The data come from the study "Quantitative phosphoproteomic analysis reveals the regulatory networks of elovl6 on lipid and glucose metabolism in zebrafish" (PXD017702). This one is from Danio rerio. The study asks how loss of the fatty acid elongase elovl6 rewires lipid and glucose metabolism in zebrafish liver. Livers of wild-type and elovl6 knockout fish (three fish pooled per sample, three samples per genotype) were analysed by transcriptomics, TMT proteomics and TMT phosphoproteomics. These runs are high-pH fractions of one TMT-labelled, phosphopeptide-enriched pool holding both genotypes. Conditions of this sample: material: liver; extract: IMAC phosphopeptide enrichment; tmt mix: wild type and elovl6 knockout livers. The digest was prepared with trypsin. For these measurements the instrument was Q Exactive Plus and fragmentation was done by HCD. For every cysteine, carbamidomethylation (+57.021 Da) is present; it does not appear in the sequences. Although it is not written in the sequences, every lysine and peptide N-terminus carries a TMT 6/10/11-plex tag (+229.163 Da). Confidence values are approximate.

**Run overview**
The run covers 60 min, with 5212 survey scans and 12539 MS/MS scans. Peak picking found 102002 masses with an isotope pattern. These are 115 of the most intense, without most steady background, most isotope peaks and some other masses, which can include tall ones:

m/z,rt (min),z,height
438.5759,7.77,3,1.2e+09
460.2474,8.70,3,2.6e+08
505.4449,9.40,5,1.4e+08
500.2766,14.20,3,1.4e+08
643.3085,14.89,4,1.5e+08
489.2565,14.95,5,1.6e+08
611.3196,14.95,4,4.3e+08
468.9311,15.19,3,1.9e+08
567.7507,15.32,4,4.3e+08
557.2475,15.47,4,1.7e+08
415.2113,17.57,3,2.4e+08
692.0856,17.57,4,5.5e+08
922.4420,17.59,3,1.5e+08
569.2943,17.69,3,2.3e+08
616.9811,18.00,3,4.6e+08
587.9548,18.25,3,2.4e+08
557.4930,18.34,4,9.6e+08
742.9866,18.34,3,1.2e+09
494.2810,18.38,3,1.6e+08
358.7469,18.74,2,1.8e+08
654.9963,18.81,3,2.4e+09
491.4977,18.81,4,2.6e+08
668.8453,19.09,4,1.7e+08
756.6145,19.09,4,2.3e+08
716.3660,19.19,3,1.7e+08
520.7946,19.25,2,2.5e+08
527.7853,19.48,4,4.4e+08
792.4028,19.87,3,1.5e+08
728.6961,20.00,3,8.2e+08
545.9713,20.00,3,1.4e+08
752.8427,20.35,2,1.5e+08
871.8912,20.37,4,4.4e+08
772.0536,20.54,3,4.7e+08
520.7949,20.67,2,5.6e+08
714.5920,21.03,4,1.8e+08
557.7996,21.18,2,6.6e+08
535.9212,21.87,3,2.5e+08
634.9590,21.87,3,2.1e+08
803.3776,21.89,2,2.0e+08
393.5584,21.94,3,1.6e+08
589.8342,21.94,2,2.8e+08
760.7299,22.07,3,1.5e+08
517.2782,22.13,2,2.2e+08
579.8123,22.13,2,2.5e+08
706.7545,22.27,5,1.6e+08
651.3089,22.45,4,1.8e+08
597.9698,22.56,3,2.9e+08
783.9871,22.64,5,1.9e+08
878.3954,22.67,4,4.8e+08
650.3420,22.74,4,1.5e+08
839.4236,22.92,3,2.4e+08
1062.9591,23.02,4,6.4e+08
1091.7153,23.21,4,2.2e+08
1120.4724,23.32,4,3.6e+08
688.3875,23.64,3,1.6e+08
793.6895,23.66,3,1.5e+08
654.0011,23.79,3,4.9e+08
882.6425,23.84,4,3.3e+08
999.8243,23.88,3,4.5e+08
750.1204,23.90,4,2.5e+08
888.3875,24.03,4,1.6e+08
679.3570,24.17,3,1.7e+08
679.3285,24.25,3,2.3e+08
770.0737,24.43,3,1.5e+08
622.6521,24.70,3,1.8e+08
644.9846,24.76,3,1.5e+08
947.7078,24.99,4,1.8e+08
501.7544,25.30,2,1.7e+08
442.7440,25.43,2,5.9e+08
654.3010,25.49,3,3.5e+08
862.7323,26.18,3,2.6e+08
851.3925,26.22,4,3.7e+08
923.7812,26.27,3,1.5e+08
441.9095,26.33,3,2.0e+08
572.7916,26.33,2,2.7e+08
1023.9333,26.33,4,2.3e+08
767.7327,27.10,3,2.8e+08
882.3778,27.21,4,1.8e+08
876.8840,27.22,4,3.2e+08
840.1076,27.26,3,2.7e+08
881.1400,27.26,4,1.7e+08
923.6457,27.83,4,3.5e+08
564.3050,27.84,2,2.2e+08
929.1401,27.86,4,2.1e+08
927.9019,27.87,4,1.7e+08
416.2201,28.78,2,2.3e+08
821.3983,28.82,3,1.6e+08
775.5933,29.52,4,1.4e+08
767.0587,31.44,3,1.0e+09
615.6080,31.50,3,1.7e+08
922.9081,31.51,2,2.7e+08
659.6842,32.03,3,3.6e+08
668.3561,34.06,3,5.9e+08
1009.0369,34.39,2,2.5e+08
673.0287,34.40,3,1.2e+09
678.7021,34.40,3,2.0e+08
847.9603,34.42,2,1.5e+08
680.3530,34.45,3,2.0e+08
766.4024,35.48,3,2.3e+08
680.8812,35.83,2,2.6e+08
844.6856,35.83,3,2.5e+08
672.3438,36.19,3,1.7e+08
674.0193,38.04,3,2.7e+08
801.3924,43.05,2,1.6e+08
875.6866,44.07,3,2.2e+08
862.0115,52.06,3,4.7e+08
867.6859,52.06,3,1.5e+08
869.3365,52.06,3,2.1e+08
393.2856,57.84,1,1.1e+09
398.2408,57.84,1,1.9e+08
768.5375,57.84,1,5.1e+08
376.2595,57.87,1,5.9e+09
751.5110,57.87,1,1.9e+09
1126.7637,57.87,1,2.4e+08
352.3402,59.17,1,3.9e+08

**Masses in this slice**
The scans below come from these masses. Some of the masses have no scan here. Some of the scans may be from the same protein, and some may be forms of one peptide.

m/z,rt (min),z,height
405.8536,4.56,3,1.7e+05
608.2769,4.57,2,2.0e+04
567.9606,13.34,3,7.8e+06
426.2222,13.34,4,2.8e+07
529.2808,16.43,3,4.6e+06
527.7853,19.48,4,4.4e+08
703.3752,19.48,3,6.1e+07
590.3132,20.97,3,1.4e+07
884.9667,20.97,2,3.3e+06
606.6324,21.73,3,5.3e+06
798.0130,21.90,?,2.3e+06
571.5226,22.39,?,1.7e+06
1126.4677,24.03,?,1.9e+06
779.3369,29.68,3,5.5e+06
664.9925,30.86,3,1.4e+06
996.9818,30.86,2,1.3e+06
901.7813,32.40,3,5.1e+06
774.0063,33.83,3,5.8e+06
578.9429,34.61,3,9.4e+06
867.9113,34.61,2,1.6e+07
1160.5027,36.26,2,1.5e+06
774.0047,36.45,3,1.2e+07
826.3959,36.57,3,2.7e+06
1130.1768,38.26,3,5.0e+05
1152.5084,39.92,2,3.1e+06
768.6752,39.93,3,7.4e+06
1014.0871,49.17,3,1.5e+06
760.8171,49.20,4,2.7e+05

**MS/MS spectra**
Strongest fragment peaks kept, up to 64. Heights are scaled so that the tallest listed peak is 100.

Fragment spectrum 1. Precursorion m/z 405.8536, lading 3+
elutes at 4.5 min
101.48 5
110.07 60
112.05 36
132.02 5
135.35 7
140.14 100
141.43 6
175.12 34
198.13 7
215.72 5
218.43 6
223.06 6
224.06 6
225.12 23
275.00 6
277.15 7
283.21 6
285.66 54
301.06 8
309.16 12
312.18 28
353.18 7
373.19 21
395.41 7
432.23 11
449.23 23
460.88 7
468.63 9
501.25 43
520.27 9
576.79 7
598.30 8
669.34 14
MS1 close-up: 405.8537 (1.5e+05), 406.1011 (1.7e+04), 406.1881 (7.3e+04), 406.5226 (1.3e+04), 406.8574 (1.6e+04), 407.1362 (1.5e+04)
Fragment ions: y1 +R (175.12) | y2 +H (312.18) | y3 +H (449.23) | y3++ (225.12) | y4 +A (520.27) | y5++ +P (309.16) | b2 +SD (432.23) | b3-H3PO4 (501.25) | b4-H3PO4 (598.30) | b5-H3PO4 (669.34) | prec-H3PO4+++ (373.19) | Imm-H (110.07)
Proposed sequence: SDS(ph)PAHHR
Chance of being right: 95%
Other possibilities: none found

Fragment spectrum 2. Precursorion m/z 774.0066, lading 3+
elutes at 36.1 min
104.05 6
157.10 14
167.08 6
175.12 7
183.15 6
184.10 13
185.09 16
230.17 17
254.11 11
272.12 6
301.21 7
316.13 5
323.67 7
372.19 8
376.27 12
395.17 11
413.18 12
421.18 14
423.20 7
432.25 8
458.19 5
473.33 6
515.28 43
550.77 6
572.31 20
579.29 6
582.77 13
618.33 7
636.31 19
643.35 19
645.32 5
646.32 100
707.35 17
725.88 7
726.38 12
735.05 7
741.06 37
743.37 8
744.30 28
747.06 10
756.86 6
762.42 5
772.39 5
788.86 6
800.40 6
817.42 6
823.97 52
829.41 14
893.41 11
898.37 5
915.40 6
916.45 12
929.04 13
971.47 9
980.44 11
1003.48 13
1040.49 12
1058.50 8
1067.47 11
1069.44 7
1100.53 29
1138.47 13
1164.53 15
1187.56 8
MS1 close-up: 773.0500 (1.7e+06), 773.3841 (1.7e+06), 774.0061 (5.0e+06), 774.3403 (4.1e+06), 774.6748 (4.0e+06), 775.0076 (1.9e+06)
Fragment ions: y1 +R (175.12) | y3 +TM(ox) (423.20) | y5 +GV (579.29) | y6 +G (636.31) | y7 +A (707.35) | y9 +GE (893.41) | y10 +S (980.44) | y11 +S (1067.47) | y12 +P (1164.53) | y12++ (582.77) | y16++ (788.86) | b1 +A (301.21) | b2 +M (432.25) | b4 +T(ph)M (744.30) | b7 +PPM (1069.44) | y6-CH4SO (572.31) | y7-CH4SO (643.35) | y8-CH4SO (772.39) | y9-CH4SO (829.41) | y10-CH4SO (916.45) | y11-CH4SO (1003.48) | y12-CH4SO (1100.53) | y12-CH4SO++ (550.77) | y13-CH4SO (1187.56) | y16-CH4SO++ (756.86) | b3-H3PO4 (515.28) | b4-H3PO4 (646.32) | b5-H3PO4 (743.37) | b7-H3PO4 (971.47) | b8-H3PO4 (1058.50) | b8-H2O (1138.47) | int. GV (157.10) | int. SP-H2O (167.08) | int. SP (185.09) | int. SPS-H2O (254.11) | int. SPS (272.12) | int. PMS (316.13) | int. PPMS (413.18) | int. PSSGE (458.19) | Imm-M (104.05) | cleaved tag (230.17)
Proposed sequence: AMT(ph)MPPMSPSSGEAGGVTM(ox)R
Chance of being right: 99%
Other possibilities: none found

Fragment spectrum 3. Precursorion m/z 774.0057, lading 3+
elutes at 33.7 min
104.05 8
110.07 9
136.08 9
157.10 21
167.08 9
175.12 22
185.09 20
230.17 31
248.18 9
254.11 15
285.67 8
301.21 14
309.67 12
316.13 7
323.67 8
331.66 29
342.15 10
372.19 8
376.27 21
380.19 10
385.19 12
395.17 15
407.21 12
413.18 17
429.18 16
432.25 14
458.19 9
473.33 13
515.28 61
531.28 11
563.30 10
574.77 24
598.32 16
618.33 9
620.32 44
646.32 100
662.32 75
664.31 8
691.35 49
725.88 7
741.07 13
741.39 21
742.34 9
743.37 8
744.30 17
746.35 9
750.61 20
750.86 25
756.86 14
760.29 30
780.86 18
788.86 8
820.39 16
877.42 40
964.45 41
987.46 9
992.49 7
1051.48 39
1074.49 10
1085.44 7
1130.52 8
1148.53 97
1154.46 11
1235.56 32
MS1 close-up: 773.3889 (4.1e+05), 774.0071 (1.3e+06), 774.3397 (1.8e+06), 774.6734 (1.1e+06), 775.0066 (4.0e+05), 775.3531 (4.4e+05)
The same precursor as scan 2, but 2 min earlier. A modification may sit on another residue here, which would move the fragments between the two sites. Recurring here: that scan's b1, b2 and y1.
Fragment ions: y1 +R (175.12) | y3 +TM (407.21) | y5 +GV (563.30) | y6 +G (620.32) | y7 +A (691.35) | y8 +E (820.39) | y9 +G (877.42) | y10 +S (964.45) | y11 +S (1051.48) | y12 +P (1148.53) | y12++ (574.77) | y13 +S (1235.56) | y16++ +PPM (780.86) | b1 +A (301.21) | b2 +M (432.25) | b4 +T(ph)M(ox) (760.29) | b7 +PPM (1085.44) | y12-H2O (1130.52) | b3-H3PO4 (515.28) | b4-H3PO4 (662.32) | b7-H3PO4 (987.46) | b8-H3PO4 (1074.49) | b8-H2O (1154.46) | int. GV (157.10) | int. SP-H2O (167.08) | int. SP (185.09) | int. PMS (316.13) | int. M(ox)PP (342.15) | int. PPMS (413.18) | int. PSSGE (458.19) | Imm-M (104.05) | cleaved tag (230.17)
Proposed sequence: AMT(ph)M(ox)PPMSPSSGEAGGVTMR
Chance of being right: 50%
Other possibilities: AMT(ph)MPPM(ox)SPSSGEAGGVTMR [45%]
Localization is not certain.

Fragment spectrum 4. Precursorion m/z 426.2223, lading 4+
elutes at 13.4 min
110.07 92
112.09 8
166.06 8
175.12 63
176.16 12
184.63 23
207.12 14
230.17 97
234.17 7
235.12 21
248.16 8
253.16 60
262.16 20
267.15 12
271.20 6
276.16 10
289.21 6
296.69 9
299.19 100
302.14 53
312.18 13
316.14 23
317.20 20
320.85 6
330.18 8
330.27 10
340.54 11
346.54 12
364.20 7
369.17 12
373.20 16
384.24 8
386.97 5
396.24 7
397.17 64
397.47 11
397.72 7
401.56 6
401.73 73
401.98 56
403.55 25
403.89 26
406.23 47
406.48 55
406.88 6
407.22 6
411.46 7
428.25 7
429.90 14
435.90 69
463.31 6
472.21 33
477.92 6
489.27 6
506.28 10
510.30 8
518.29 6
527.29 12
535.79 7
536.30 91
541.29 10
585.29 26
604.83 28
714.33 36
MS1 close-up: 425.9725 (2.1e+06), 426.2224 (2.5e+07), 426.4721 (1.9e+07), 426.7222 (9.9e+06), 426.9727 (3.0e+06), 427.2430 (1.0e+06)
Fragment ions: y1 +R (175.12) | y2 +H (312.18) | y3 +C (472.21) | y4 +L (585.29) | y5 +E (714.33) | y6++ +K (536.30) | y7++ +H (604.83) | y7+++ (403.55) | y8+++ +P (435.90) | b1 +S(ph) (397.17) | b3++ +PH (316.14) | b4+++ +K (330.18) | b5+++ +E (373.20) | y6-H2O++ (527.29) | b2-H3PO4 (396.24) | b3-H3PO4++ (267.15) | b5-H3PO4++ (510.30) | a1 (369.17) | prec-H3PO4++++ (401.73) | int. PH-CO (207.12) | int. PH (235.12) | Imm-H (110.07) | Imm-R-NH3 (112.09) | cleaved tag (230.17) | prec-H3PO4++++ M+1 (401.98) | y7+++ M+1 (403.89)
Proposed sequence: S(ph)PHKELCHR
Chance of being right: 99%
Other possibilities: none found

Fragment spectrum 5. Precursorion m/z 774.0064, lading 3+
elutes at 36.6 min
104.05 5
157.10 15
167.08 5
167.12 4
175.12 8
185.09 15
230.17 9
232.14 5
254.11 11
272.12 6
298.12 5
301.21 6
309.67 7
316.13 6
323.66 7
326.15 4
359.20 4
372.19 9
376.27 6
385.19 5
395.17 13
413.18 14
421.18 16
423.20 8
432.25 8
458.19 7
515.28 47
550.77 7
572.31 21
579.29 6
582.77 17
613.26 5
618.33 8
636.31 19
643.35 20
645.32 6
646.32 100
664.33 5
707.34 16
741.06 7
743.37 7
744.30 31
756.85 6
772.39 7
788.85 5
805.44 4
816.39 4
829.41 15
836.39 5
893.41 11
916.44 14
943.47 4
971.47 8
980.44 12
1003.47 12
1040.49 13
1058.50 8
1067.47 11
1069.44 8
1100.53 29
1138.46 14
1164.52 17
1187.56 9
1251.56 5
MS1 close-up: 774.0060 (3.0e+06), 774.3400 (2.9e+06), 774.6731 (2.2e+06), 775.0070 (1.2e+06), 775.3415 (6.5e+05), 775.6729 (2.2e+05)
The same precursor as scan 2. The peaks in common include that scan's y6, y7, y9, y10, y11, y12, y12++ and y16++.
Fragment ions: y1 +R (175.12) | y3 +TM(ox) (423.20) | y5 +GV (579.29) | y6 +G (636.31) | y7 +A (707.34) | y8 +E (836.39) | y9 +G (893.41) | y10 +S (980.44) | y11 +S (1067.47) | y12 +P (1164.52) | y12++ (582.77) | y13 +S (1251.56) | y16++ +PPM (788.85) | b1 +A (301.21) | b2 +M (432.25) | b3 +T(ph) (613.26) | b4 +M (744.30) | b7 +PPM (1069.44) | y3-CH4SO (359.20) | y6-CH4SO (572.31) | y7-CH4SO (643.35) | y8-CH4SO (772.39) | y9-CH4SO (829.41) | y10-CH4SO (916.44) | y11-CH4SO (1003.47) | y12-CH4SO (1100.53) | y12-CH4SO++ (550.77) | y13-CH4SO (1187.56) | y16-CH4SO++ (756.85) | b3-H3PO4 (515.28) | b4-H3PO4 (646.32) | b5-H3PO4 (743.37) | b7-H3PO4 (971.47) | b8-H3PO4 (1058.50) | b8-H2O (1138.46) | int. GV (157.10) | int. SP-H2O (167.08) | int. SP (185.09) | int. SPS-H2O (254.11) | int. SPS (272.12) | int. PMS-H2O (298.12) | int. PMS (316.13) | int. MPP (326.15) | int. PPMS (413.18) | int. PSSGE (458.19) | Imm-M (104.05) | cleaved tag (230.17)
Proposed sequence: AMT(ph)MPPMSPSSGEAGGVTM(ox)R
Chance of being right: 99%
Other possibilities: none found

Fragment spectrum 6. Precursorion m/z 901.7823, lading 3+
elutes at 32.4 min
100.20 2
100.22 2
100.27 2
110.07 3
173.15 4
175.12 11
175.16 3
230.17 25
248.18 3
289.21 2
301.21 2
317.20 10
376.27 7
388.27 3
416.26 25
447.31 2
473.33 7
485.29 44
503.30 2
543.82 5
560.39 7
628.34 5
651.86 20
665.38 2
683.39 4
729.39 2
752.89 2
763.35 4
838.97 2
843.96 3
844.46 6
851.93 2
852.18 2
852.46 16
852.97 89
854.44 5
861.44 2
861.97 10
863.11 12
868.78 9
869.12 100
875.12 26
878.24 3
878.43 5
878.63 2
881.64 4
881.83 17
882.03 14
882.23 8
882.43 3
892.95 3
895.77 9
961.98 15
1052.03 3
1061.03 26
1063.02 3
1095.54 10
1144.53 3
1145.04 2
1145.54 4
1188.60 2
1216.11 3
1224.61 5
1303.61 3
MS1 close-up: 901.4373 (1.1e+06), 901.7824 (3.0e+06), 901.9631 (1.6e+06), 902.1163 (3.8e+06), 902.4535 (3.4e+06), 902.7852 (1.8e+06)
Fragment ions: y1 +R (175.12) | y3 +QI (416.26) | y5 +PD (628.34) | y6 +T (729.39) | y7++ +K (543.82) | y9++ +SE (651.86) | y11++ +SD (752.89) | y15++ (961.98) | y17++ +PT (1061.03) | b1 +S (317.20) | b17++ (1144.53) | y17-H2O++ (1052.03) | b3-H3PO4 (485.29) | b5-H3PO4 (683.39) | b5-H2O (763.35) | b10-H3PO4 (1188.60) | b17-H3PO4++ (1095.54) | b19-H3PO4++ (1216.11) | a1 (289.21) | a2 (388.27) | prec-H3PO4+++ (869.12) | prec-H2O+++ (895.77) | cleaved tag (230.17)
Proposed sequence: SVS(ph)PTPSFSSDSEKTPDQIR
Chance of being right: 80%
Other possibilities: SVSPT(ph)PSFSSDSEKTPDQIR [15%]
Localization is not certain.

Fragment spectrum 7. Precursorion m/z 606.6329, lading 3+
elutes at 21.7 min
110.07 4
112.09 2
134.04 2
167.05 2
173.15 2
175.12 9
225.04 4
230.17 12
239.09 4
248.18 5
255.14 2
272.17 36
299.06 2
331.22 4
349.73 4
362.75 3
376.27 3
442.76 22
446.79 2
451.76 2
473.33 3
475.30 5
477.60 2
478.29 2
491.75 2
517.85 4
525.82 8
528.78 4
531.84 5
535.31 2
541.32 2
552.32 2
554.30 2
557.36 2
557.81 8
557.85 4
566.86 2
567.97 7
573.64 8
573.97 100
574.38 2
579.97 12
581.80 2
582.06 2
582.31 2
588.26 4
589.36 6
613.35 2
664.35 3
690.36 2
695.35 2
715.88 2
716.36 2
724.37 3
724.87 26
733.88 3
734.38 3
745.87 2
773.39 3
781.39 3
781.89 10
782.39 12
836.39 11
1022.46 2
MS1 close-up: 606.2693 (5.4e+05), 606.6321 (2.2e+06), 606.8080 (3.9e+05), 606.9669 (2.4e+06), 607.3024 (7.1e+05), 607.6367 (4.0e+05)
Fragment ions: y1 +R (175.12) | y2 +P (272.17) | y6++ (491.75) | b1 +T (331.22) | b2 +F (478.29) | b4 +GE (664.35) | b6 +GD (836.39) | b8 +GE (1022.46) | b9++ +K (690.36) | y2-NH3 (255.14) | y4-H3PO4++ (349.73) | y6-H3PO4++ (442.76) | y8-H3PO4++ (528.78) | y11-H3PO4++ (695.35) | b10-H3PO4++ (724.87) | b11-H3PO4++ (773.39) | prec-H3PO4+++ (573.97) | Imm-R-NH3 (112.09) | cleaved tag (230.17)
Proposed sequence: TFGEGDGEKS(ph)PR
Chance of being right: 99%
Other possibilities: none found

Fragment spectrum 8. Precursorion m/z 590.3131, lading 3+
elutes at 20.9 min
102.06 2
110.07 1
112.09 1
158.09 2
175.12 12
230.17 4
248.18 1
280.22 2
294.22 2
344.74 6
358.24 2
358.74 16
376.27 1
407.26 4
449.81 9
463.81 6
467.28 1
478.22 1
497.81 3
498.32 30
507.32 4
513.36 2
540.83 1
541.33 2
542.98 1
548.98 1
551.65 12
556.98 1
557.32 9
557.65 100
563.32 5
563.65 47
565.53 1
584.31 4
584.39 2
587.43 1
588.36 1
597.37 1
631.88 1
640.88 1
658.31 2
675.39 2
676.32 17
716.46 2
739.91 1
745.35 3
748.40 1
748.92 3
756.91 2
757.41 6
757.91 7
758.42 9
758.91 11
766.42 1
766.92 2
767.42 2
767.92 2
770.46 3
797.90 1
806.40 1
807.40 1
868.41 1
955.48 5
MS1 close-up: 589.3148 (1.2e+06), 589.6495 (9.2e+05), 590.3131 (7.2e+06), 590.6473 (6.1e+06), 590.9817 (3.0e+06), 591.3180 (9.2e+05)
Fragment ions: y1 +R (175.12) | y4 +SSE (478.22) | y6 +PT (676.32) | b1 +K (587.43) | b1++ (294.22) | b2 +E (716.46) | b2++ (358.74) | b3++ +P (407.26) | b4++ +I (463.81) | b10++ (797.90) | y1-NH3 (158.09) | y6-H2O (658.31) | y7-H3PO4 (745.35) | y9-H3PO4 (955.48) | b5-H3PO4++ (498.32) | b7-H3PO4++ (597.37) | b8-H3PO4++ (640.88) | b10-H3PO4++ (748.92) | prec-H3PO4+++ (557.65) | prec-H2O+++ (584.31) | Imm-E (102.06) | Imm-R-NH3 (112.09) | cleaved tag (230.17)
Proposed sequence: KEPIS(ph)PTSSER
Chance of being right: 99%
Other possibilities: none found

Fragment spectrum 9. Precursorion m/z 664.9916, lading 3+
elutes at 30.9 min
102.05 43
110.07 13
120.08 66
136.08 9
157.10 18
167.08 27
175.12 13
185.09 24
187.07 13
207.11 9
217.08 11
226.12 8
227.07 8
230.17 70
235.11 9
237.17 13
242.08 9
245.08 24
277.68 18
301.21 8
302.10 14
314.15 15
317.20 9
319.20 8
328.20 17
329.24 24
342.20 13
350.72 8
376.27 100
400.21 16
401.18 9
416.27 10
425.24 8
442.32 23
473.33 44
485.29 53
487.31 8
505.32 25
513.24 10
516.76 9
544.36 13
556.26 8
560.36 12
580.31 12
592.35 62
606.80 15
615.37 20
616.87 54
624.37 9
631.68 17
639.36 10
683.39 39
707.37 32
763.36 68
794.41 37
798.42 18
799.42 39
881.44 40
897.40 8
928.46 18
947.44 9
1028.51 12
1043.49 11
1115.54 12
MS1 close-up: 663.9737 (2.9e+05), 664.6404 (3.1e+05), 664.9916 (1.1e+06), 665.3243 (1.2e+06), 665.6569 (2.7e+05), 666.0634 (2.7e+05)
Fragment ions: y1 +K (376.27) | y2 +E (505.32) | y3 +S (592.35) | y4 +D (707.37) | y5 +S (794.41) | y6 +S (881.44) | y7 +F (1028.51) | y8 +S (1115.54) | y9++ +P (606.80) | b1 +S (317.20) | b2 +V (416.27) | y2-H2O (487.31) | b3-H3PO4 (485.29) | b5-H3PO4 (683.39) | b5-H2O (763.36) | b7-H2O (947.44) | int. PS-CO (157.10) | int. PS-H2O (167.08) | int. PS (185.09) | int. SF-CO (207.11) | int. SE (217.08) | int. SF (235.11) | Imm-E (102.05) | Imm-F (120.08) | cleaved tag (230.17)
Proposed sequence: SVS(ph)PTPSFSSDSEK
Chance of being right: 99%
Other possibilities: none found

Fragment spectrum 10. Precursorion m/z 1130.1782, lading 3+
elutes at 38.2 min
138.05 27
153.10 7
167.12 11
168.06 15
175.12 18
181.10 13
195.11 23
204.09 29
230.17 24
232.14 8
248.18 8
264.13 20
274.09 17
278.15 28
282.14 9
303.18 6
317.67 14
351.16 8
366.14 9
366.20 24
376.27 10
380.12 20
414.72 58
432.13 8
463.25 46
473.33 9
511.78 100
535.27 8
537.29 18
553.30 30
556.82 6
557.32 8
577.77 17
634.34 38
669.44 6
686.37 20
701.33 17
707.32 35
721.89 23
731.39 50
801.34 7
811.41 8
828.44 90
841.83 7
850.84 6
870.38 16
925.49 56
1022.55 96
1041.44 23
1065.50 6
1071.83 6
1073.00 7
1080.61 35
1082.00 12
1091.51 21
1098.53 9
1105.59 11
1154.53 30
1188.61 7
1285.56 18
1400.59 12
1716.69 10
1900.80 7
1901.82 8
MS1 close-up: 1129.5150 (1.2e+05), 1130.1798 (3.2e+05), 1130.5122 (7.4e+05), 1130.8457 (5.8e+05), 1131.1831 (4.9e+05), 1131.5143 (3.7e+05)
Fragment ions: y1 +R (175.12) | y2 +Q (303.18) | y4 +PH (537.29) | y5 +P (634.34) | y5++ (317.67) | y6 +P (731.39) | y6++ (366.20) | y7 +P (828.44) | y7++ (414.72) | y8 +P (925.49) | y8++ (463.25) | y9 +P (1022.55) | y9++ (511.78) | y12++ +PTT(ph) (701.33) | b3 +SSM (535.27) | b5 +GD (707.32) | b6 +Y (870.38) | b8 +GN (1041.44) | b9 +L (1154.53) | b10 +M (1285.56) | b11 +D (1400.59) | b14 +NSD (1716.69) | y7-NH3 (811.41) | y10-H3PO4 (1105.59) | y10-H3PO4++ (553.30) | int. PP-CO (167.12) | int. PP (195.11) | int. PTT(ph) (380.12) | int. DNSD (432.13) | cleaved tag (230.17)
Proposed sequence: SSMGDYGNLMDNSDLASPTT(ph)PPPPPPHQR
Chance of being right: 98%
Other possibilities: none found

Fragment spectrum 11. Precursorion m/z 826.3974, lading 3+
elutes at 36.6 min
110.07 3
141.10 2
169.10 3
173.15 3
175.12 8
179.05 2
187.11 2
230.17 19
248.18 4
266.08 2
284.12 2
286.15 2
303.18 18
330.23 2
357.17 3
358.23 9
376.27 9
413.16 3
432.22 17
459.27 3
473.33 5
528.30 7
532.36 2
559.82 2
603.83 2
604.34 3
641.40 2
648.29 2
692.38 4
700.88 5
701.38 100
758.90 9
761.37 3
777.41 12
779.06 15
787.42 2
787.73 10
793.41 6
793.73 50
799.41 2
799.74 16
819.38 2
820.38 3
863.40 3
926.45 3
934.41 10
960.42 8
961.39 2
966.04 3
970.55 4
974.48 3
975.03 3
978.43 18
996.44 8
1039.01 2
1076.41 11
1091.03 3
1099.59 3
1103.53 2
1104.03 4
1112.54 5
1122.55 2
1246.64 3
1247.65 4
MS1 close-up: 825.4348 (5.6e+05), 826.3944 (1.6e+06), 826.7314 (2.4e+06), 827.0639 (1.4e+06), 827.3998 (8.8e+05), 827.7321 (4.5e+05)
Fragment ions: y1 +R (175.12) | y2 +Q (303.18) | y3 +E (432.22) | y5 +TD (648.29) | y6 +I (761.37) | y7++ +K (559.82) | y9++ +PW (701.38) | y10++ +D (758.90) | y13++ +GYD (926.45) | b1 +Q (358.23) | b2 +T (459.27) | b7 (1076.41) | y2-NH3 (286.15) | y9-H2O++ (692.38) | b3-H3PO4 (528.30) | b6-H3PO4 (863.40) | b7-H3PO4 (978.43) | b13-H3PO4++ (974.48) | b14-H3PO4++ (1039.01) | a1 (330.23) | prec-H3PO4+++ (793.73) | prec-H2O+++ (820.38) | int. PWK (641.40) | int. PWKITD (970.55) | cleaved tag (230.17)
Proposed sequence: QTS(ph)GYDDPWKITDEQR
Chance of being right: 98%
Other possibilities: none found

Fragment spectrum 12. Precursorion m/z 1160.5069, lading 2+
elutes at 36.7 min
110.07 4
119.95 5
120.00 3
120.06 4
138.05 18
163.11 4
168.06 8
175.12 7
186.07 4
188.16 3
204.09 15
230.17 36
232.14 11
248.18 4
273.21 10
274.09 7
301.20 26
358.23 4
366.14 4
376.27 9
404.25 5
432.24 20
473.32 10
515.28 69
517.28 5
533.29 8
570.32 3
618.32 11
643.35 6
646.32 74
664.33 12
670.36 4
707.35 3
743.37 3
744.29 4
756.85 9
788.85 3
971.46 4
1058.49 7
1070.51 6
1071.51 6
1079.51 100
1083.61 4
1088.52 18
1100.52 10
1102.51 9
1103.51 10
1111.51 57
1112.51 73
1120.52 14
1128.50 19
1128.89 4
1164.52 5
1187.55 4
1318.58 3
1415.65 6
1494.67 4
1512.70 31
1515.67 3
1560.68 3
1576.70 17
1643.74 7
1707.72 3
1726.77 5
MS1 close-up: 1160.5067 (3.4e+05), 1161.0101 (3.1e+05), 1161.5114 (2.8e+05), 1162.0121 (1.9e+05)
Same neutral mass as scan 2, at another charge. Shared peaks include that scan's b1, b2, b4, y1, y7, y12 and y16++.
Fragment ions: y1 +R (175.12) | y7 (707.35) | y12 (1164.52) | y16 (1576.70) | y16++ (788.85) | y17 +M (1707.72) | b1 +A (301.20) | b2 +M (432.24) | b4 +T(ph)M (744.29) | y7-CH4SO (643.35) | y12-CH4SO (1100.52) | y13-CH4SO (1187.55) | y15-CH4SO (1415.65) | y16-CH4SO (1512.70) | y16-CH4SO++ (756.85) | b3-H3PO4 (515.28) | b4-H3PO4 (646.32) | b5-H3PO4 (743.37) | b7-H3PO4 (971.46) | b8-H3PO4 (1058.49) | b13-H3PO4 (1515.67) | b15-H3PO4 (1643.74) | a1 (273.21) | a2 (404.25) | prec-H3PO4++ (1111.51) | prec-CH4SO++ (1128.50) | cleaved tag (230.17)
Proposed sequence: AMT(ph)MPPMSPSSGEAGGVTM(ox)R
Chance of being right: 98%
Other possibilities: none found

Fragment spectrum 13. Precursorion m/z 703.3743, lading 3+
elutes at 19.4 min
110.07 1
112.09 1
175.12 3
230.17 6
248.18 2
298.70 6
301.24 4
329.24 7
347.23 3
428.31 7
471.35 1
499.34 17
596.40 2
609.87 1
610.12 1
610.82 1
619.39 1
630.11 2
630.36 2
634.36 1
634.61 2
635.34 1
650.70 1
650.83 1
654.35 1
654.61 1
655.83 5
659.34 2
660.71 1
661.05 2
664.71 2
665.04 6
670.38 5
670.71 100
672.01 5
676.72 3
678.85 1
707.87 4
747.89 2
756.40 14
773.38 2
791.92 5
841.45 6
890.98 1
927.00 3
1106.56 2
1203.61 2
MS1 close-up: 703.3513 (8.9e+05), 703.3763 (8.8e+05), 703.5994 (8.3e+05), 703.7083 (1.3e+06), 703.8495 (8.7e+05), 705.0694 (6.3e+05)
Fragment ions: y1 +R (175.12) | b1 +V (329.24) | b2 +V (428.31) | b3 +A (499.34) | b4 +P (596.40) | y7-H3PO4 (773.38) | y11-H3PO4++ (610.82) | y12-H3PO4++ (659.34) | y13-H3PO4++ (707.87) | y14-H3PO4++ (756.40) | y15-H3PO4++ (791.92) | y16-H3PO4++ (841.45) | a1 (301.24) | a3 (471.35) | prec-H3PO4+++ (670.71) | Imm-H (110.07) | Imm-R-NH3 (112.09) | cleaved tag (230.17)
Proposed sequence: VVAPPPPPPRPHAS(ph)HSR
Chance of being right: 65%
Other possibilities: VVAPPPPPPRPHASHS(ph)R [35%]
Localization is not certain.

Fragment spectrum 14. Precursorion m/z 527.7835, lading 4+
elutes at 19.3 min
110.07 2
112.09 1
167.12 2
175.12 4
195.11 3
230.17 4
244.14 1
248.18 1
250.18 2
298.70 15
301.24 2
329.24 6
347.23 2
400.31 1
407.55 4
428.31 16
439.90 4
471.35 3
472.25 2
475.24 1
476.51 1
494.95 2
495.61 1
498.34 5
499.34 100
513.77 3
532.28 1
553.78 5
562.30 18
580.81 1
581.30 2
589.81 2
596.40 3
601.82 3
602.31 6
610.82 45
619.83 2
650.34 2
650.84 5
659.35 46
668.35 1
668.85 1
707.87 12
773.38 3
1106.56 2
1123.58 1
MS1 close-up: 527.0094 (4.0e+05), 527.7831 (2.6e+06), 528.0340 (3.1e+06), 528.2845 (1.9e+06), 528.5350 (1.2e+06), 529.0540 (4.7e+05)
Fragment ions: y1 +R (175.12) | b1 +V (329.24) | b2 +V (428.31) | b3 +A (499.34) | b4 +P (596.40) | y2-H3PO4 (244.14) | y7-H3PO4 (773.38) | y9-H3PO4++ (513.77) | y10-H3PO4 (1123.58) | y10-H3PO4++ (562.30) | y11-H3PO4++ (610.82) | y12-H3PO4++ (659.35) | y13-H3PO4++ (707.87) | a1 (301.24) | a2 (400.31) | a3 (471.35) | int. PP-CO (167.12) | int. PP (195.11) | Imm-H (110.07) | Imm-R-NH3 (112.09) | cleaved tag (230.17)
Proposed sequence: VVAPPPPPPRPHASHS(ph)R
Chance of being right: 75%
Other possibilities: VVAPPPPPPRPHAS(ph)HSR [20%]
Localization is not certain.

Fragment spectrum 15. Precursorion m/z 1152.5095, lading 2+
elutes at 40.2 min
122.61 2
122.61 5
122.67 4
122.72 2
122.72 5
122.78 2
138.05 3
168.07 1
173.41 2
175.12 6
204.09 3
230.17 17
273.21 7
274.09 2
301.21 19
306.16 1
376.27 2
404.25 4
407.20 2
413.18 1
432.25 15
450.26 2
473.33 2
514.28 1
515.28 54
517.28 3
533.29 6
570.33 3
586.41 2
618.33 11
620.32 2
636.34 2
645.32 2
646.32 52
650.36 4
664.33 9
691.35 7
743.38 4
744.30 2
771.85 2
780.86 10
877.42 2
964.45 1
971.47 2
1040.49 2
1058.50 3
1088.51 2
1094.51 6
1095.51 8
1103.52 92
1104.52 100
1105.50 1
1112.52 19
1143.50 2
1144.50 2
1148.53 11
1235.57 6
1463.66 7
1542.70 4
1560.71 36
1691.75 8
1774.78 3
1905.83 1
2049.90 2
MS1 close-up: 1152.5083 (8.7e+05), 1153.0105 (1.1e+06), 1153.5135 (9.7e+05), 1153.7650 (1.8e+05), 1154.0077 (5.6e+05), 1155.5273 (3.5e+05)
Compared with scan 5, this peptide measures about 15.99 Da lighter. Shared peaks include that scan's b1, b2, b4 and y1. Shifted by that mass: that scan's y3 to 407.20, y6 to 620.32, y7 to 691.35, y9 to 877.42, y10 to 964.45.
Fragment ions: y1 +R (175.12) | y2 +M (306.16) | y3 +T (407.20) | y6 +GGV (620.32) | y7 +A (691.35) | y9 +GE (877.42) | y10 +S (964.45) | y12 +PS (1148.53) | y13 +S (1235.57) | y15 +PM (1463.66) | y16 +P (1560.71) | y16++ (780.86) | y17 +M (1691.75) | b1 +A (301.21) | b2 +M (432.25) | b4 +T(ph)M (744.30) | y16-H2O (1542.70) | y16-H2O++ (771.85) | y18-H3PO4 (1774.78) | y19-H3PO4 (1905.83) | b3-H3PO4 (515.28) | b4-H3PO4 (646.32) | b5-H3PO4 (743.38) | b7-H3PO4 (971.47) | b8-H3PO4 (1058.50) | a1 (273.21) | a2 (404.25) | prec-H3PO4++ (1103.52) | prec-H2O++ (1143.50) | int. PPMS (413.18) | cleaved tag (230.17)
Proposed sequence: AMT(ph)MPPMSPSSGEAGGVTMR
Chance of being right: 99%
Other possibilities: none found

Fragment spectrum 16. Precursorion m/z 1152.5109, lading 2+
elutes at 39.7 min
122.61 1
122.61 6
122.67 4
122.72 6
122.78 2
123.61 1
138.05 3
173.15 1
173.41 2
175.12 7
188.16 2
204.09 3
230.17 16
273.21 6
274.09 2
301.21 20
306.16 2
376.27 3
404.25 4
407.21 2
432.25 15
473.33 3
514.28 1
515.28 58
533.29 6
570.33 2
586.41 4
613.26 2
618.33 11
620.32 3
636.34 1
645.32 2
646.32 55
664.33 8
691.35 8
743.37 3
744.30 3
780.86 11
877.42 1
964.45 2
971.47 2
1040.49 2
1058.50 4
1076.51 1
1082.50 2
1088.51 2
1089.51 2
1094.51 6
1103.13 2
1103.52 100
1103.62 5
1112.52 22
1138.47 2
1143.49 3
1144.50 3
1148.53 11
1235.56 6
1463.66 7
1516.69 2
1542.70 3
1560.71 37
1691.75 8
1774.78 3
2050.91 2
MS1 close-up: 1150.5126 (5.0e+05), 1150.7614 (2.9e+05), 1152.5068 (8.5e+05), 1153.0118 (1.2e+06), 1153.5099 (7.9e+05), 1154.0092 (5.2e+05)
The same precursor as scan 15. Shared peaks include scan 15's y9, y10, y12, y13, y15, y16, y16++ and y17.
Fragment ions: y1 +R (175.12) | y2 +M (306.16) | y3 +T (407.21) | y6 +GGV (620.32) | y7 +A (691.35) | y9 +GE (877.42) | y10 +S (964.45) | y12 +PS (1148.53) | y13 +S (1235.56) | y15 +PM (1463.66) | y16 +P (1560.71) | y16++ (780.86) | y17 +M (1691.75) | b1 +A (301.21) | b2 +M (432.25) | b3 +T(ph) (613.26) | b4 +M (744.30) | y16-H2O (1542.70) | y18-H3PO4 (1774.78) | b3-H3PO4 (515.28) | b4-H3PO4 (646.32) | b5-H3PO4 (743.37) | b7-H3PO4 (971.47) | b8-H3PO4 (1058.50) | b8-H2O (1138.47) | a1 (273.21) | a2 (404.25) | prec-H3PO4++ (1103.52) | prec-H2O++ (1143.49) | cleaved tag (230.17)
Proposed sequence: AMT(ph)MPPMSPSSGEAGGVTMR
Chance of being right: 99%
Other possibilities: none found

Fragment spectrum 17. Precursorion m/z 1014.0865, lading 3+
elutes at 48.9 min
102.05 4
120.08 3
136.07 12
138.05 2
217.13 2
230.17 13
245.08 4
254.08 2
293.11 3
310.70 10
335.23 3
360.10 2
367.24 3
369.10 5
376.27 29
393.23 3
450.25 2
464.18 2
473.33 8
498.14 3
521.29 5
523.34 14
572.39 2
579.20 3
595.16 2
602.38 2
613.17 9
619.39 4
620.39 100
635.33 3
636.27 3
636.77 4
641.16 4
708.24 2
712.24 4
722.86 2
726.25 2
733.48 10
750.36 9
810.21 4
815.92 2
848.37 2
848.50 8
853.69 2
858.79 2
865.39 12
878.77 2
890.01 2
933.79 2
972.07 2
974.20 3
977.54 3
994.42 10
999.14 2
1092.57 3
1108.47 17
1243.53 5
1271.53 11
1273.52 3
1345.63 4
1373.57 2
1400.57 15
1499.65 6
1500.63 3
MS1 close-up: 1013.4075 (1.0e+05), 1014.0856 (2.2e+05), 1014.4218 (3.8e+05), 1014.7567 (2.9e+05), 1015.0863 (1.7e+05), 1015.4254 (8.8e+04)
Fragment ions: y1 +K (376.27) | y2 +F (523.34) | y3 +P (620.39) | y3++ (310.70) | y4 +L (733.48) | y4++ (367.24) | y5 +D (848.50) | y6 +E (977.54) | y7 +D (1092.57) | b1 +Y (393.23) | b2 +G (450.25) | b3 +A (521.29) | b4 +N (635.33) | b5 +D (750.36) | b6 +D (865.39) | b7 +E (994.42) | b8 +N (1108.47) | b9 +Y (1271.53) | b10 +E (1400.57) | b11 +V (1499.65) | y3-H2O (602.38) | a9 (1243.53) | int. DE (245.08) | int. YE (293.11) | int. DDE (360.10) | Imm-E (102.05) | Imm-F (120.08) | Imm-Y (136.07) | cleaved tag (230.17)
Proposed sequence: YGANDDENYEVS(ph)S(ph)DDEDLPFK
Chance of being right: 99%
Other possibilities: none found

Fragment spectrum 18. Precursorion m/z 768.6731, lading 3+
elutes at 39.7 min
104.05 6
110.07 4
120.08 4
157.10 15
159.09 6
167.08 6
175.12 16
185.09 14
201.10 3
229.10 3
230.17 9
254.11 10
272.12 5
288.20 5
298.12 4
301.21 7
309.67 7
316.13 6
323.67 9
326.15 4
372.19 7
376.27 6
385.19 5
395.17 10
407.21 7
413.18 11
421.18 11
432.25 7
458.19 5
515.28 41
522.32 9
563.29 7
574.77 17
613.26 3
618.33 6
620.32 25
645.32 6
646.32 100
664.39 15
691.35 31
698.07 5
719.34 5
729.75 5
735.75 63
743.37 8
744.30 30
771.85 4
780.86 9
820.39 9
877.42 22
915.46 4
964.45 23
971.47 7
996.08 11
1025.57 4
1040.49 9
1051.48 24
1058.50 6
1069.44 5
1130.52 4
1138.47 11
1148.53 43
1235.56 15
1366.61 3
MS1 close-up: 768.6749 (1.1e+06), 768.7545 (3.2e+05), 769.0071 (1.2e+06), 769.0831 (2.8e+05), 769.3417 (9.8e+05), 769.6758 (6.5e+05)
Same neutral mass as scan 15, in a different charge state. Recurring here: that scan's y3, y6, y7, y9, y10, y12, y13 and y16++.
Fragment ions: y1 +R (175.12) | y3 +TM (407.21) | y5 +GV (563.29) | y6 +G (620.32) | y7 +A (691.35) | y8 +E (820.39) | y9 +G (877.42) | y10 +S (964.45) | y11 +S (1051.48) | y12 +P (1148.53) | y12++ (574.77) | y13 +S (1235.56) | y14 +M (1366.61) | y16++ +PP (780.86) | b1 +A (301.21) | b2 +M (432.25) | b3 +T(ph) (613.26) | b4 +M (744.30) | b7 +PPM (1069.44) | y12-H2O (1130.52) | y16-H2O++ (771.85) | b3-H3PO4 (515.28) | b4-H3PO4 (646.32) | b5-H3PO4 (743.37) | b7-H3PO4 (971.47) | b8-H3PO4 (1058.50) | b8-H2O (1138.47) | int. GV (157.10) | int. SP-H2O (167.08) | int. SP (185.09) | int. MP-CO (201.10) | int. MP (229.10) | int. SPS-H2O (254.11) | int. SPS (272.12) | int. PMS-H2O (298.12) | int. PMS (316.13) | int. MPP (326.15) | int. PPMS (413.18) | int. PSSGE (458.19) | Imm-M (104.05) | cleaved tag (230.17)
Proposed sequence: AMT(ph)MPPMSPSSGEAGGVTMR
Chance of being right: 99%
Other possibilities: none found

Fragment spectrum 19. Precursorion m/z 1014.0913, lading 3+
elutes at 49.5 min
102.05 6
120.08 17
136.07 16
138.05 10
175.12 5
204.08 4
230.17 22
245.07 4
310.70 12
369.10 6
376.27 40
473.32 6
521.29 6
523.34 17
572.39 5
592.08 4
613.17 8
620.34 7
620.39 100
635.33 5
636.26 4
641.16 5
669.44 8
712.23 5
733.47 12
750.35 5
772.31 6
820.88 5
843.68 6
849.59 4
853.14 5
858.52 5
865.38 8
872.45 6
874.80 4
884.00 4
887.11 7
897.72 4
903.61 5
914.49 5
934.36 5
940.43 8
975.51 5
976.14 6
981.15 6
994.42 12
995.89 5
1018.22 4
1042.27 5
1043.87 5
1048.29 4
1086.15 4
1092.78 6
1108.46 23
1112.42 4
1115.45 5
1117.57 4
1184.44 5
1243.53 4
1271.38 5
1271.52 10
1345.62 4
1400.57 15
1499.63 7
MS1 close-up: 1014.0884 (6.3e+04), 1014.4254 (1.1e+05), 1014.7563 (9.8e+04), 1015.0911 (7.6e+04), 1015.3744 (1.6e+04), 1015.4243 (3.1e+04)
Same precursor as scan 17. The peaks in common include scan 17's b9, b10, b11, y1, y2, y3, y3++ and y4.
Fragment ions: y1 +K (376.27) | y2 +F (523.34) | y3 +P (620.39) | y3++ (310.70) | y4 +L (733.47) | b3 +YGA (521.29) | b4 +N (635.33) | b5 +D (750.35) | b6 +D (865.38) | b7 +E (994.42) | b8 +N (1108.46) | b9 +Y (1271.52) | b10 +E (1400.57) | b11 +V (1499.63) | a9 (1243.53) | int. DE (245.07) | Imm-E (102.05) | Imm-F (120.08) | Imm-Y (136.07) | cleaved tag (230.17)
Proposed sequence: YGANDDENYEVS(ph)S(ph)DDEDLPFK
Chance of being right: 90%
Other possibilities: none found

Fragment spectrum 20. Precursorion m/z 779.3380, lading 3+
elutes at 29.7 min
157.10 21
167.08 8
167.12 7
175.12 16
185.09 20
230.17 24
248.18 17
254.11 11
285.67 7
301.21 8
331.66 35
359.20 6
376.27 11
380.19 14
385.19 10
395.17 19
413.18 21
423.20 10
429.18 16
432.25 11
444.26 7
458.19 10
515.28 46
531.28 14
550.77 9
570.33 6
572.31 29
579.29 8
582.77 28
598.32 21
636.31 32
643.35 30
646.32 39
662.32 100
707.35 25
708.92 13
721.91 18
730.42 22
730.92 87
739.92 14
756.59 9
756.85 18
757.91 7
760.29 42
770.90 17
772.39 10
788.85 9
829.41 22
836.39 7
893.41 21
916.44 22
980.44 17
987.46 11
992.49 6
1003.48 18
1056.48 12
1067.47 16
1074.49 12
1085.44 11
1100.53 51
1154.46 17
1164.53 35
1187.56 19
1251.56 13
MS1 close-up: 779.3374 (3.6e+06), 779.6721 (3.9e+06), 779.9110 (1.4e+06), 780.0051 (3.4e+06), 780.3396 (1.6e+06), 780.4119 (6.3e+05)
Relative to scan 12, the neutral mass is about 15.99 Da heavier. The peaks in common include that scan's b1, b2, y1, y7, y12 and y16++. Shifted by that mass: scan 12's b4 to 760.29.
Fragment ions: y1 +R (175.12) | y3 +TM(ox) (423.20) | y5 +GV (579.29) | y6 +G (636.31) | y7 +A (707.35) | y8 +E (836.39) | y9 +G (893.41) | y10 +S (980.44) | y11 +S (1067.47) | y12 +P (1164.53) | y12++ (582.77) | y13 +S (1251.56) | y16++ +PPM (788.85) | b1 +A (301.21) | b2 +M (432.25) | b4 +T(ph)M(ox) (760.29) | b7 +PPM (1085.44) | y3-CH4SO (359.20) | y6-CH4SO (572.31) | y7-CH4SO (643.35) | y8-CH4SO (772.39) | y9-CH4SO (829.41) | y10-CH4SO (916.44) | y11-CH4SO (1003.48) | y12-CH4SO (1100.53) | y12-CH4SO++ (550.77) | y13-CH4SO (1187.56) | b3-H3PO4 (515.28) | b4-H3PO4 (662.32) | b7-H3PO4 (987.46) | b8-H3PO4 (1074.49) | b8-H2O (1154.46) | int. PPMS (413.18) | int. PSSGE (458.19) | cleaved tag (230.17)
Proposed sequence: AMT(ph)M(ox)PPMSPSSGEAGGVTM(ox)R
Chance of being right: 95%
Other possibilities: none found

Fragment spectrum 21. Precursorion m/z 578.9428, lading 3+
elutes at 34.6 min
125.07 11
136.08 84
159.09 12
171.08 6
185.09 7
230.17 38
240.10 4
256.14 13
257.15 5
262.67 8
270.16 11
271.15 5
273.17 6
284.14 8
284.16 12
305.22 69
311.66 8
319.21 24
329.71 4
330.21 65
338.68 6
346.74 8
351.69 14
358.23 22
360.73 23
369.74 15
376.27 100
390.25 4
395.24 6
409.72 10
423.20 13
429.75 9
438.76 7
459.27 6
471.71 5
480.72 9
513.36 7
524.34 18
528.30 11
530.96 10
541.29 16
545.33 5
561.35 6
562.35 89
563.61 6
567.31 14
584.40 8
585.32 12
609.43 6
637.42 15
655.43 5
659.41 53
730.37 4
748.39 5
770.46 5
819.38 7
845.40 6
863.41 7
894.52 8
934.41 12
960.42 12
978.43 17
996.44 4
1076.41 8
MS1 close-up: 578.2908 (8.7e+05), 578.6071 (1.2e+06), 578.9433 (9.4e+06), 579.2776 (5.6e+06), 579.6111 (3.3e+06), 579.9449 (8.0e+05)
Compared with scan 11, this peptide measures about 742.36 Da lighter. Shared peaks include scan 11's b1, b2 and b7. Moved by the same mass, divided by the ion's charge: that scan's y9++ to 330.21 (y3++ here).
Fragment ions: y1 +K (376.27) | y2 +W (562.35) | y3 +P (659.41) | y3++ (330.21) | b1 +Q (358.23) | b2 +T (459.27) | b7 (1076.41) | y2-NH3 (545.33) | y2-NH3++ (273.17) | b3-H3PO4 (528.30) | b4-H3PO4 (585.32) | b5-H3PO4 (748.39) | b6-H3PO4 (863.41) | b7-H3PO4 (978.43) | int. PW-CO (256.14) | int. PW (284.14) | Imm-Y (136.08) | Imm-W (159.09) | cleaved tag (230.17)
Proposed sequence: QTS(ph)GYDDPWK
Chance of being right: 95%
Other possibilities: none found

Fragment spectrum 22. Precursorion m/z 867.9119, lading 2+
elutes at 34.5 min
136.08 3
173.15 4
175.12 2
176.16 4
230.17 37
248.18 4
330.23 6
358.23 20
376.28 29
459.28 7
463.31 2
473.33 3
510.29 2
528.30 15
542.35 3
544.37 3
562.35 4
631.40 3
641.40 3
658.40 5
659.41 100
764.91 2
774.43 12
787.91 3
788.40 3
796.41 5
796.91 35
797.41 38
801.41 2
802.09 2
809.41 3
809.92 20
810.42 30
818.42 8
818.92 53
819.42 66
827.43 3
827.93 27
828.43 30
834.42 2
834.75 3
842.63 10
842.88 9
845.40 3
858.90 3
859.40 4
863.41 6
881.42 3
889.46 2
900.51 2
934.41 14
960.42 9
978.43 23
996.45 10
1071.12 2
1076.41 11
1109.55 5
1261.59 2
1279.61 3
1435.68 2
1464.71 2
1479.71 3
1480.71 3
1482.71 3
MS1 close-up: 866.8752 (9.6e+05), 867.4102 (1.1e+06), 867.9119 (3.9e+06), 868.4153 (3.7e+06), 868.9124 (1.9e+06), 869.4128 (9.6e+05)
Same neutral mass as scan 21, at another charge and at about the same time. Recurring here: scan 21's b1, b2, b7, y1, y2 and y3.
Fragment ions: y1 +K (376.28) | y2 +W (562.35) | y3 +P (659.41) | y4 +D (774.43) | y5 +D (889.46) | y7 +GY (1109.55) | b1 +Q (358.23) | b2 +T (459.28) | b7 (1076.41) | y3-H2O (641.40) | y9-H3PO4 (1279.61) | b3-H3PO4 (528.30) | b6-H3PO4 (863.41) | b7-H3PO4 (978.43) | a1 (330.23) | prec-H3PO4++ (818.92) | prec-H2O++ (858.90) | prec-NH3++ (859.40) | Imm-Y (136.08) | cleaved tag (230.17) | prec-H3PO4++ M+1 (819.42)
Proposed sequence: QTS(ph)GYDDPWK
Chance of being right: 99%
Other possibilities: none found

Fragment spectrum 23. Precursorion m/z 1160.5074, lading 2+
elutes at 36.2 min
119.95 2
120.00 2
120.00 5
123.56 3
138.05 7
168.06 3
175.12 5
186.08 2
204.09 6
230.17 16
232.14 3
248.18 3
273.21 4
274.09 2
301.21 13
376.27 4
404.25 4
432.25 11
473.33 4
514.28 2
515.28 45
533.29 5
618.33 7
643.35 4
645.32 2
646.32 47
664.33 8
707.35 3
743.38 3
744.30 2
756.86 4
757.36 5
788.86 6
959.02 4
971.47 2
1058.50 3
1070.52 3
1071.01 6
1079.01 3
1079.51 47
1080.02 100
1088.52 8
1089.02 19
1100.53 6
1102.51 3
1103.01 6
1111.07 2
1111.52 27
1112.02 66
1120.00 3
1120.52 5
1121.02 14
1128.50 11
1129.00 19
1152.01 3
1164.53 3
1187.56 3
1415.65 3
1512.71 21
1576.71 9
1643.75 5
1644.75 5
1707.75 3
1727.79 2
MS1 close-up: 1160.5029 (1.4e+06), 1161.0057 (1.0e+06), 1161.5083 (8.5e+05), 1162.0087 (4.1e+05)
Same precursor as scan 12. Recurring here: that scan's b2, b4, y1, y7, y12, y16, y16++ and y17.
Fragment ions: y1 +R (175.12) | y7 (707.35) | y12 (1164.53) | y16 (1576.71) | y16++ (788.86) | y17 +M (1707.75) | b1 +A (301.21) | b2 +M (432.25) | b4 +T(ph)M (744.30) | y7-CH4SO (643.35) | y12-CH4SO (1100.53) | y13-CH4SO (1187.56) | y15-CH4SO (1415.65) | y16-CH4SO (1512.71) | y16-CH4SO++ (756.86) | b3-H3PO4 (515.28) | b4-H3PO4 (646.32) | b5-H3PO4 (743.38) | b7-H3PO4 (971.47) | b8-H3PO4 (1058.50) | b15-H3PO4 (1643.75) | a1 (273.21) | a2 (404.25) | prec-H3PO4++ (1111.52) | prec-CH4SO++ (1128.50) | cleaved tag (230.17) | y16-CH4SO++ M+1 (757.36) | prec-H3PO4++ M+1 (1112.02) | prec-CH4SO++ M+1 (1129.00) | b15-H3PO4 M+1 (1644.75)
Proposed sequence: AMT(ph)MPPMSPSSGEAGGVTM(ox)R
Chance of being right: 99%
Other possibilities: none found

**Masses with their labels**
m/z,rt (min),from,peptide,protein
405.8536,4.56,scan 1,SDS(ph)PAHHR,ubxn7
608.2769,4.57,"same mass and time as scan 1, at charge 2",SDS(ph)PAHHR,ubxn7
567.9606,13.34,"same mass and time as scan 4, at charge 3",S(ph)PHKELCHR,ubxn7
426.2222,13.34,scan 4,S(ph)PHKELCHR,ubxn7
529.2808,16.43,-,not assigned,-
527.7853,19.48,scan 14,VVAPPPPPPRPHASHS(ph)R (site uncertain),reps1
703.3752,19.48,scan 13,VVAPPPPPPRPHAS(ph)HSR (site uncertain),reps1
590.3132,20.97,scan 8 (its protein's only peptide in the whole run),KEPIS(ph)PTSSER,rfc1 (rests on one peptide)
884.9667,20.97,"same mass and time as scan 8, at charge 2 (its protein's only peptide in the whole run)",KEPIS(ph)PTSSER,rfc1 (rests on one peptide)
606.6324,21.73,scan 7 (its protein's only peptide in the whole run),TFGEGDGEKS(ph)PR,ablim2 (rests on one peptide)
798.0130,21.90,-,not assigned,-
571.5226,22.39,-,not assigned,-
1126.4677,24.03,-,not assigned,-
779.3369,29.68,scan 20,AMT(ph)M(ox)PPMSPSSGEAGGVTM(ox)R,sptbn2
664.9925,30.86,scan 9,SVS(ph)PTPSFSSDSEK,zhx2a
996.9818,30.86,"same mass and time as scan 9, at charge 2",SVS(ph)PTPSFSSDSEK,zhx2a
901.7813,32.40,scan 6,SVS(ph)PTPSFSSDSEKTPDQIR (site uncertain),zhx2a
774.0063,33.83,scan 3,AMT(ph)M(ox)PPMSPSSGEAGGVTMR (site uncertain),sptbn2
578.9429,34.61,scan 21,QTS(ph)GYDDPWK,reps1
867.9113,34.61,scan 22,QTS(ph)GYDDPWK,reps1
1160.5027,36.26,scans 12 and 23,AMT(ph)MPPMSPSSGEAGGVTM(ox)R,sptbn2
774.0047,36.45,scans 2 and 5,AMT(ph)MPPMSPSSGEAGGVTM(ox)R,sptbn2
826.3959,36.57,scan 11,QTS(ph)GYDDPWKITDEQR,reps1
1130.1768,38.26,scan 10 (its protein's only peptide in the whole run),SSMGDYGNLMDNSDLASPTT(ph)PPPPPPHQR,dock1 (rests on one peptide)
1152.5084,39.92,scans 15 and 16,AMT(ph)MPPMSPSSGEAGGVTMR,sptbn2
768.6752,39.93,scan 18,AMT(ph)MPPMSPSSGEAGGVTMR,sptbn2
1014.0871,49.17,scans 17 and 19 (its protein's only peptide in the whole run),YGANDDENYEVS(ph)S(ph)DDEDLPFK,rnf113a (rests on one peptide)
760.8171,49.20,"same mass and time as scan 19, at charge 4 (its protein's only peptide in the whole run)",YGANDDENYEVS(ph)S(ph)DDEDLPFK,rnf113a (rests on one peptide)

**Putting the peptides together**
- Scans 1 and 4: 2 peptides of UBX domain-containing protein 7 isoform X1 (ubxn7, A0AC58GLB2). These scans cover residues 371-378 and 380-388 of its 514 residues.
- Scans 6 and 9: 2 peptides of Zinc fingers and homeoboxes protein 2a isoform X1 (zhx2a, A0AC58HFM6). These scans cover residues 433-452 of its 805 residues.
- Scans 11, 13, 14, 21 and 22: 3 peptides of RalBP1-associated Eps domain-containing protein 1 isoform X1 (reps1, A0A8M2B7S1). These scans cover residues 268-283 and 542-558 of its 791 residues.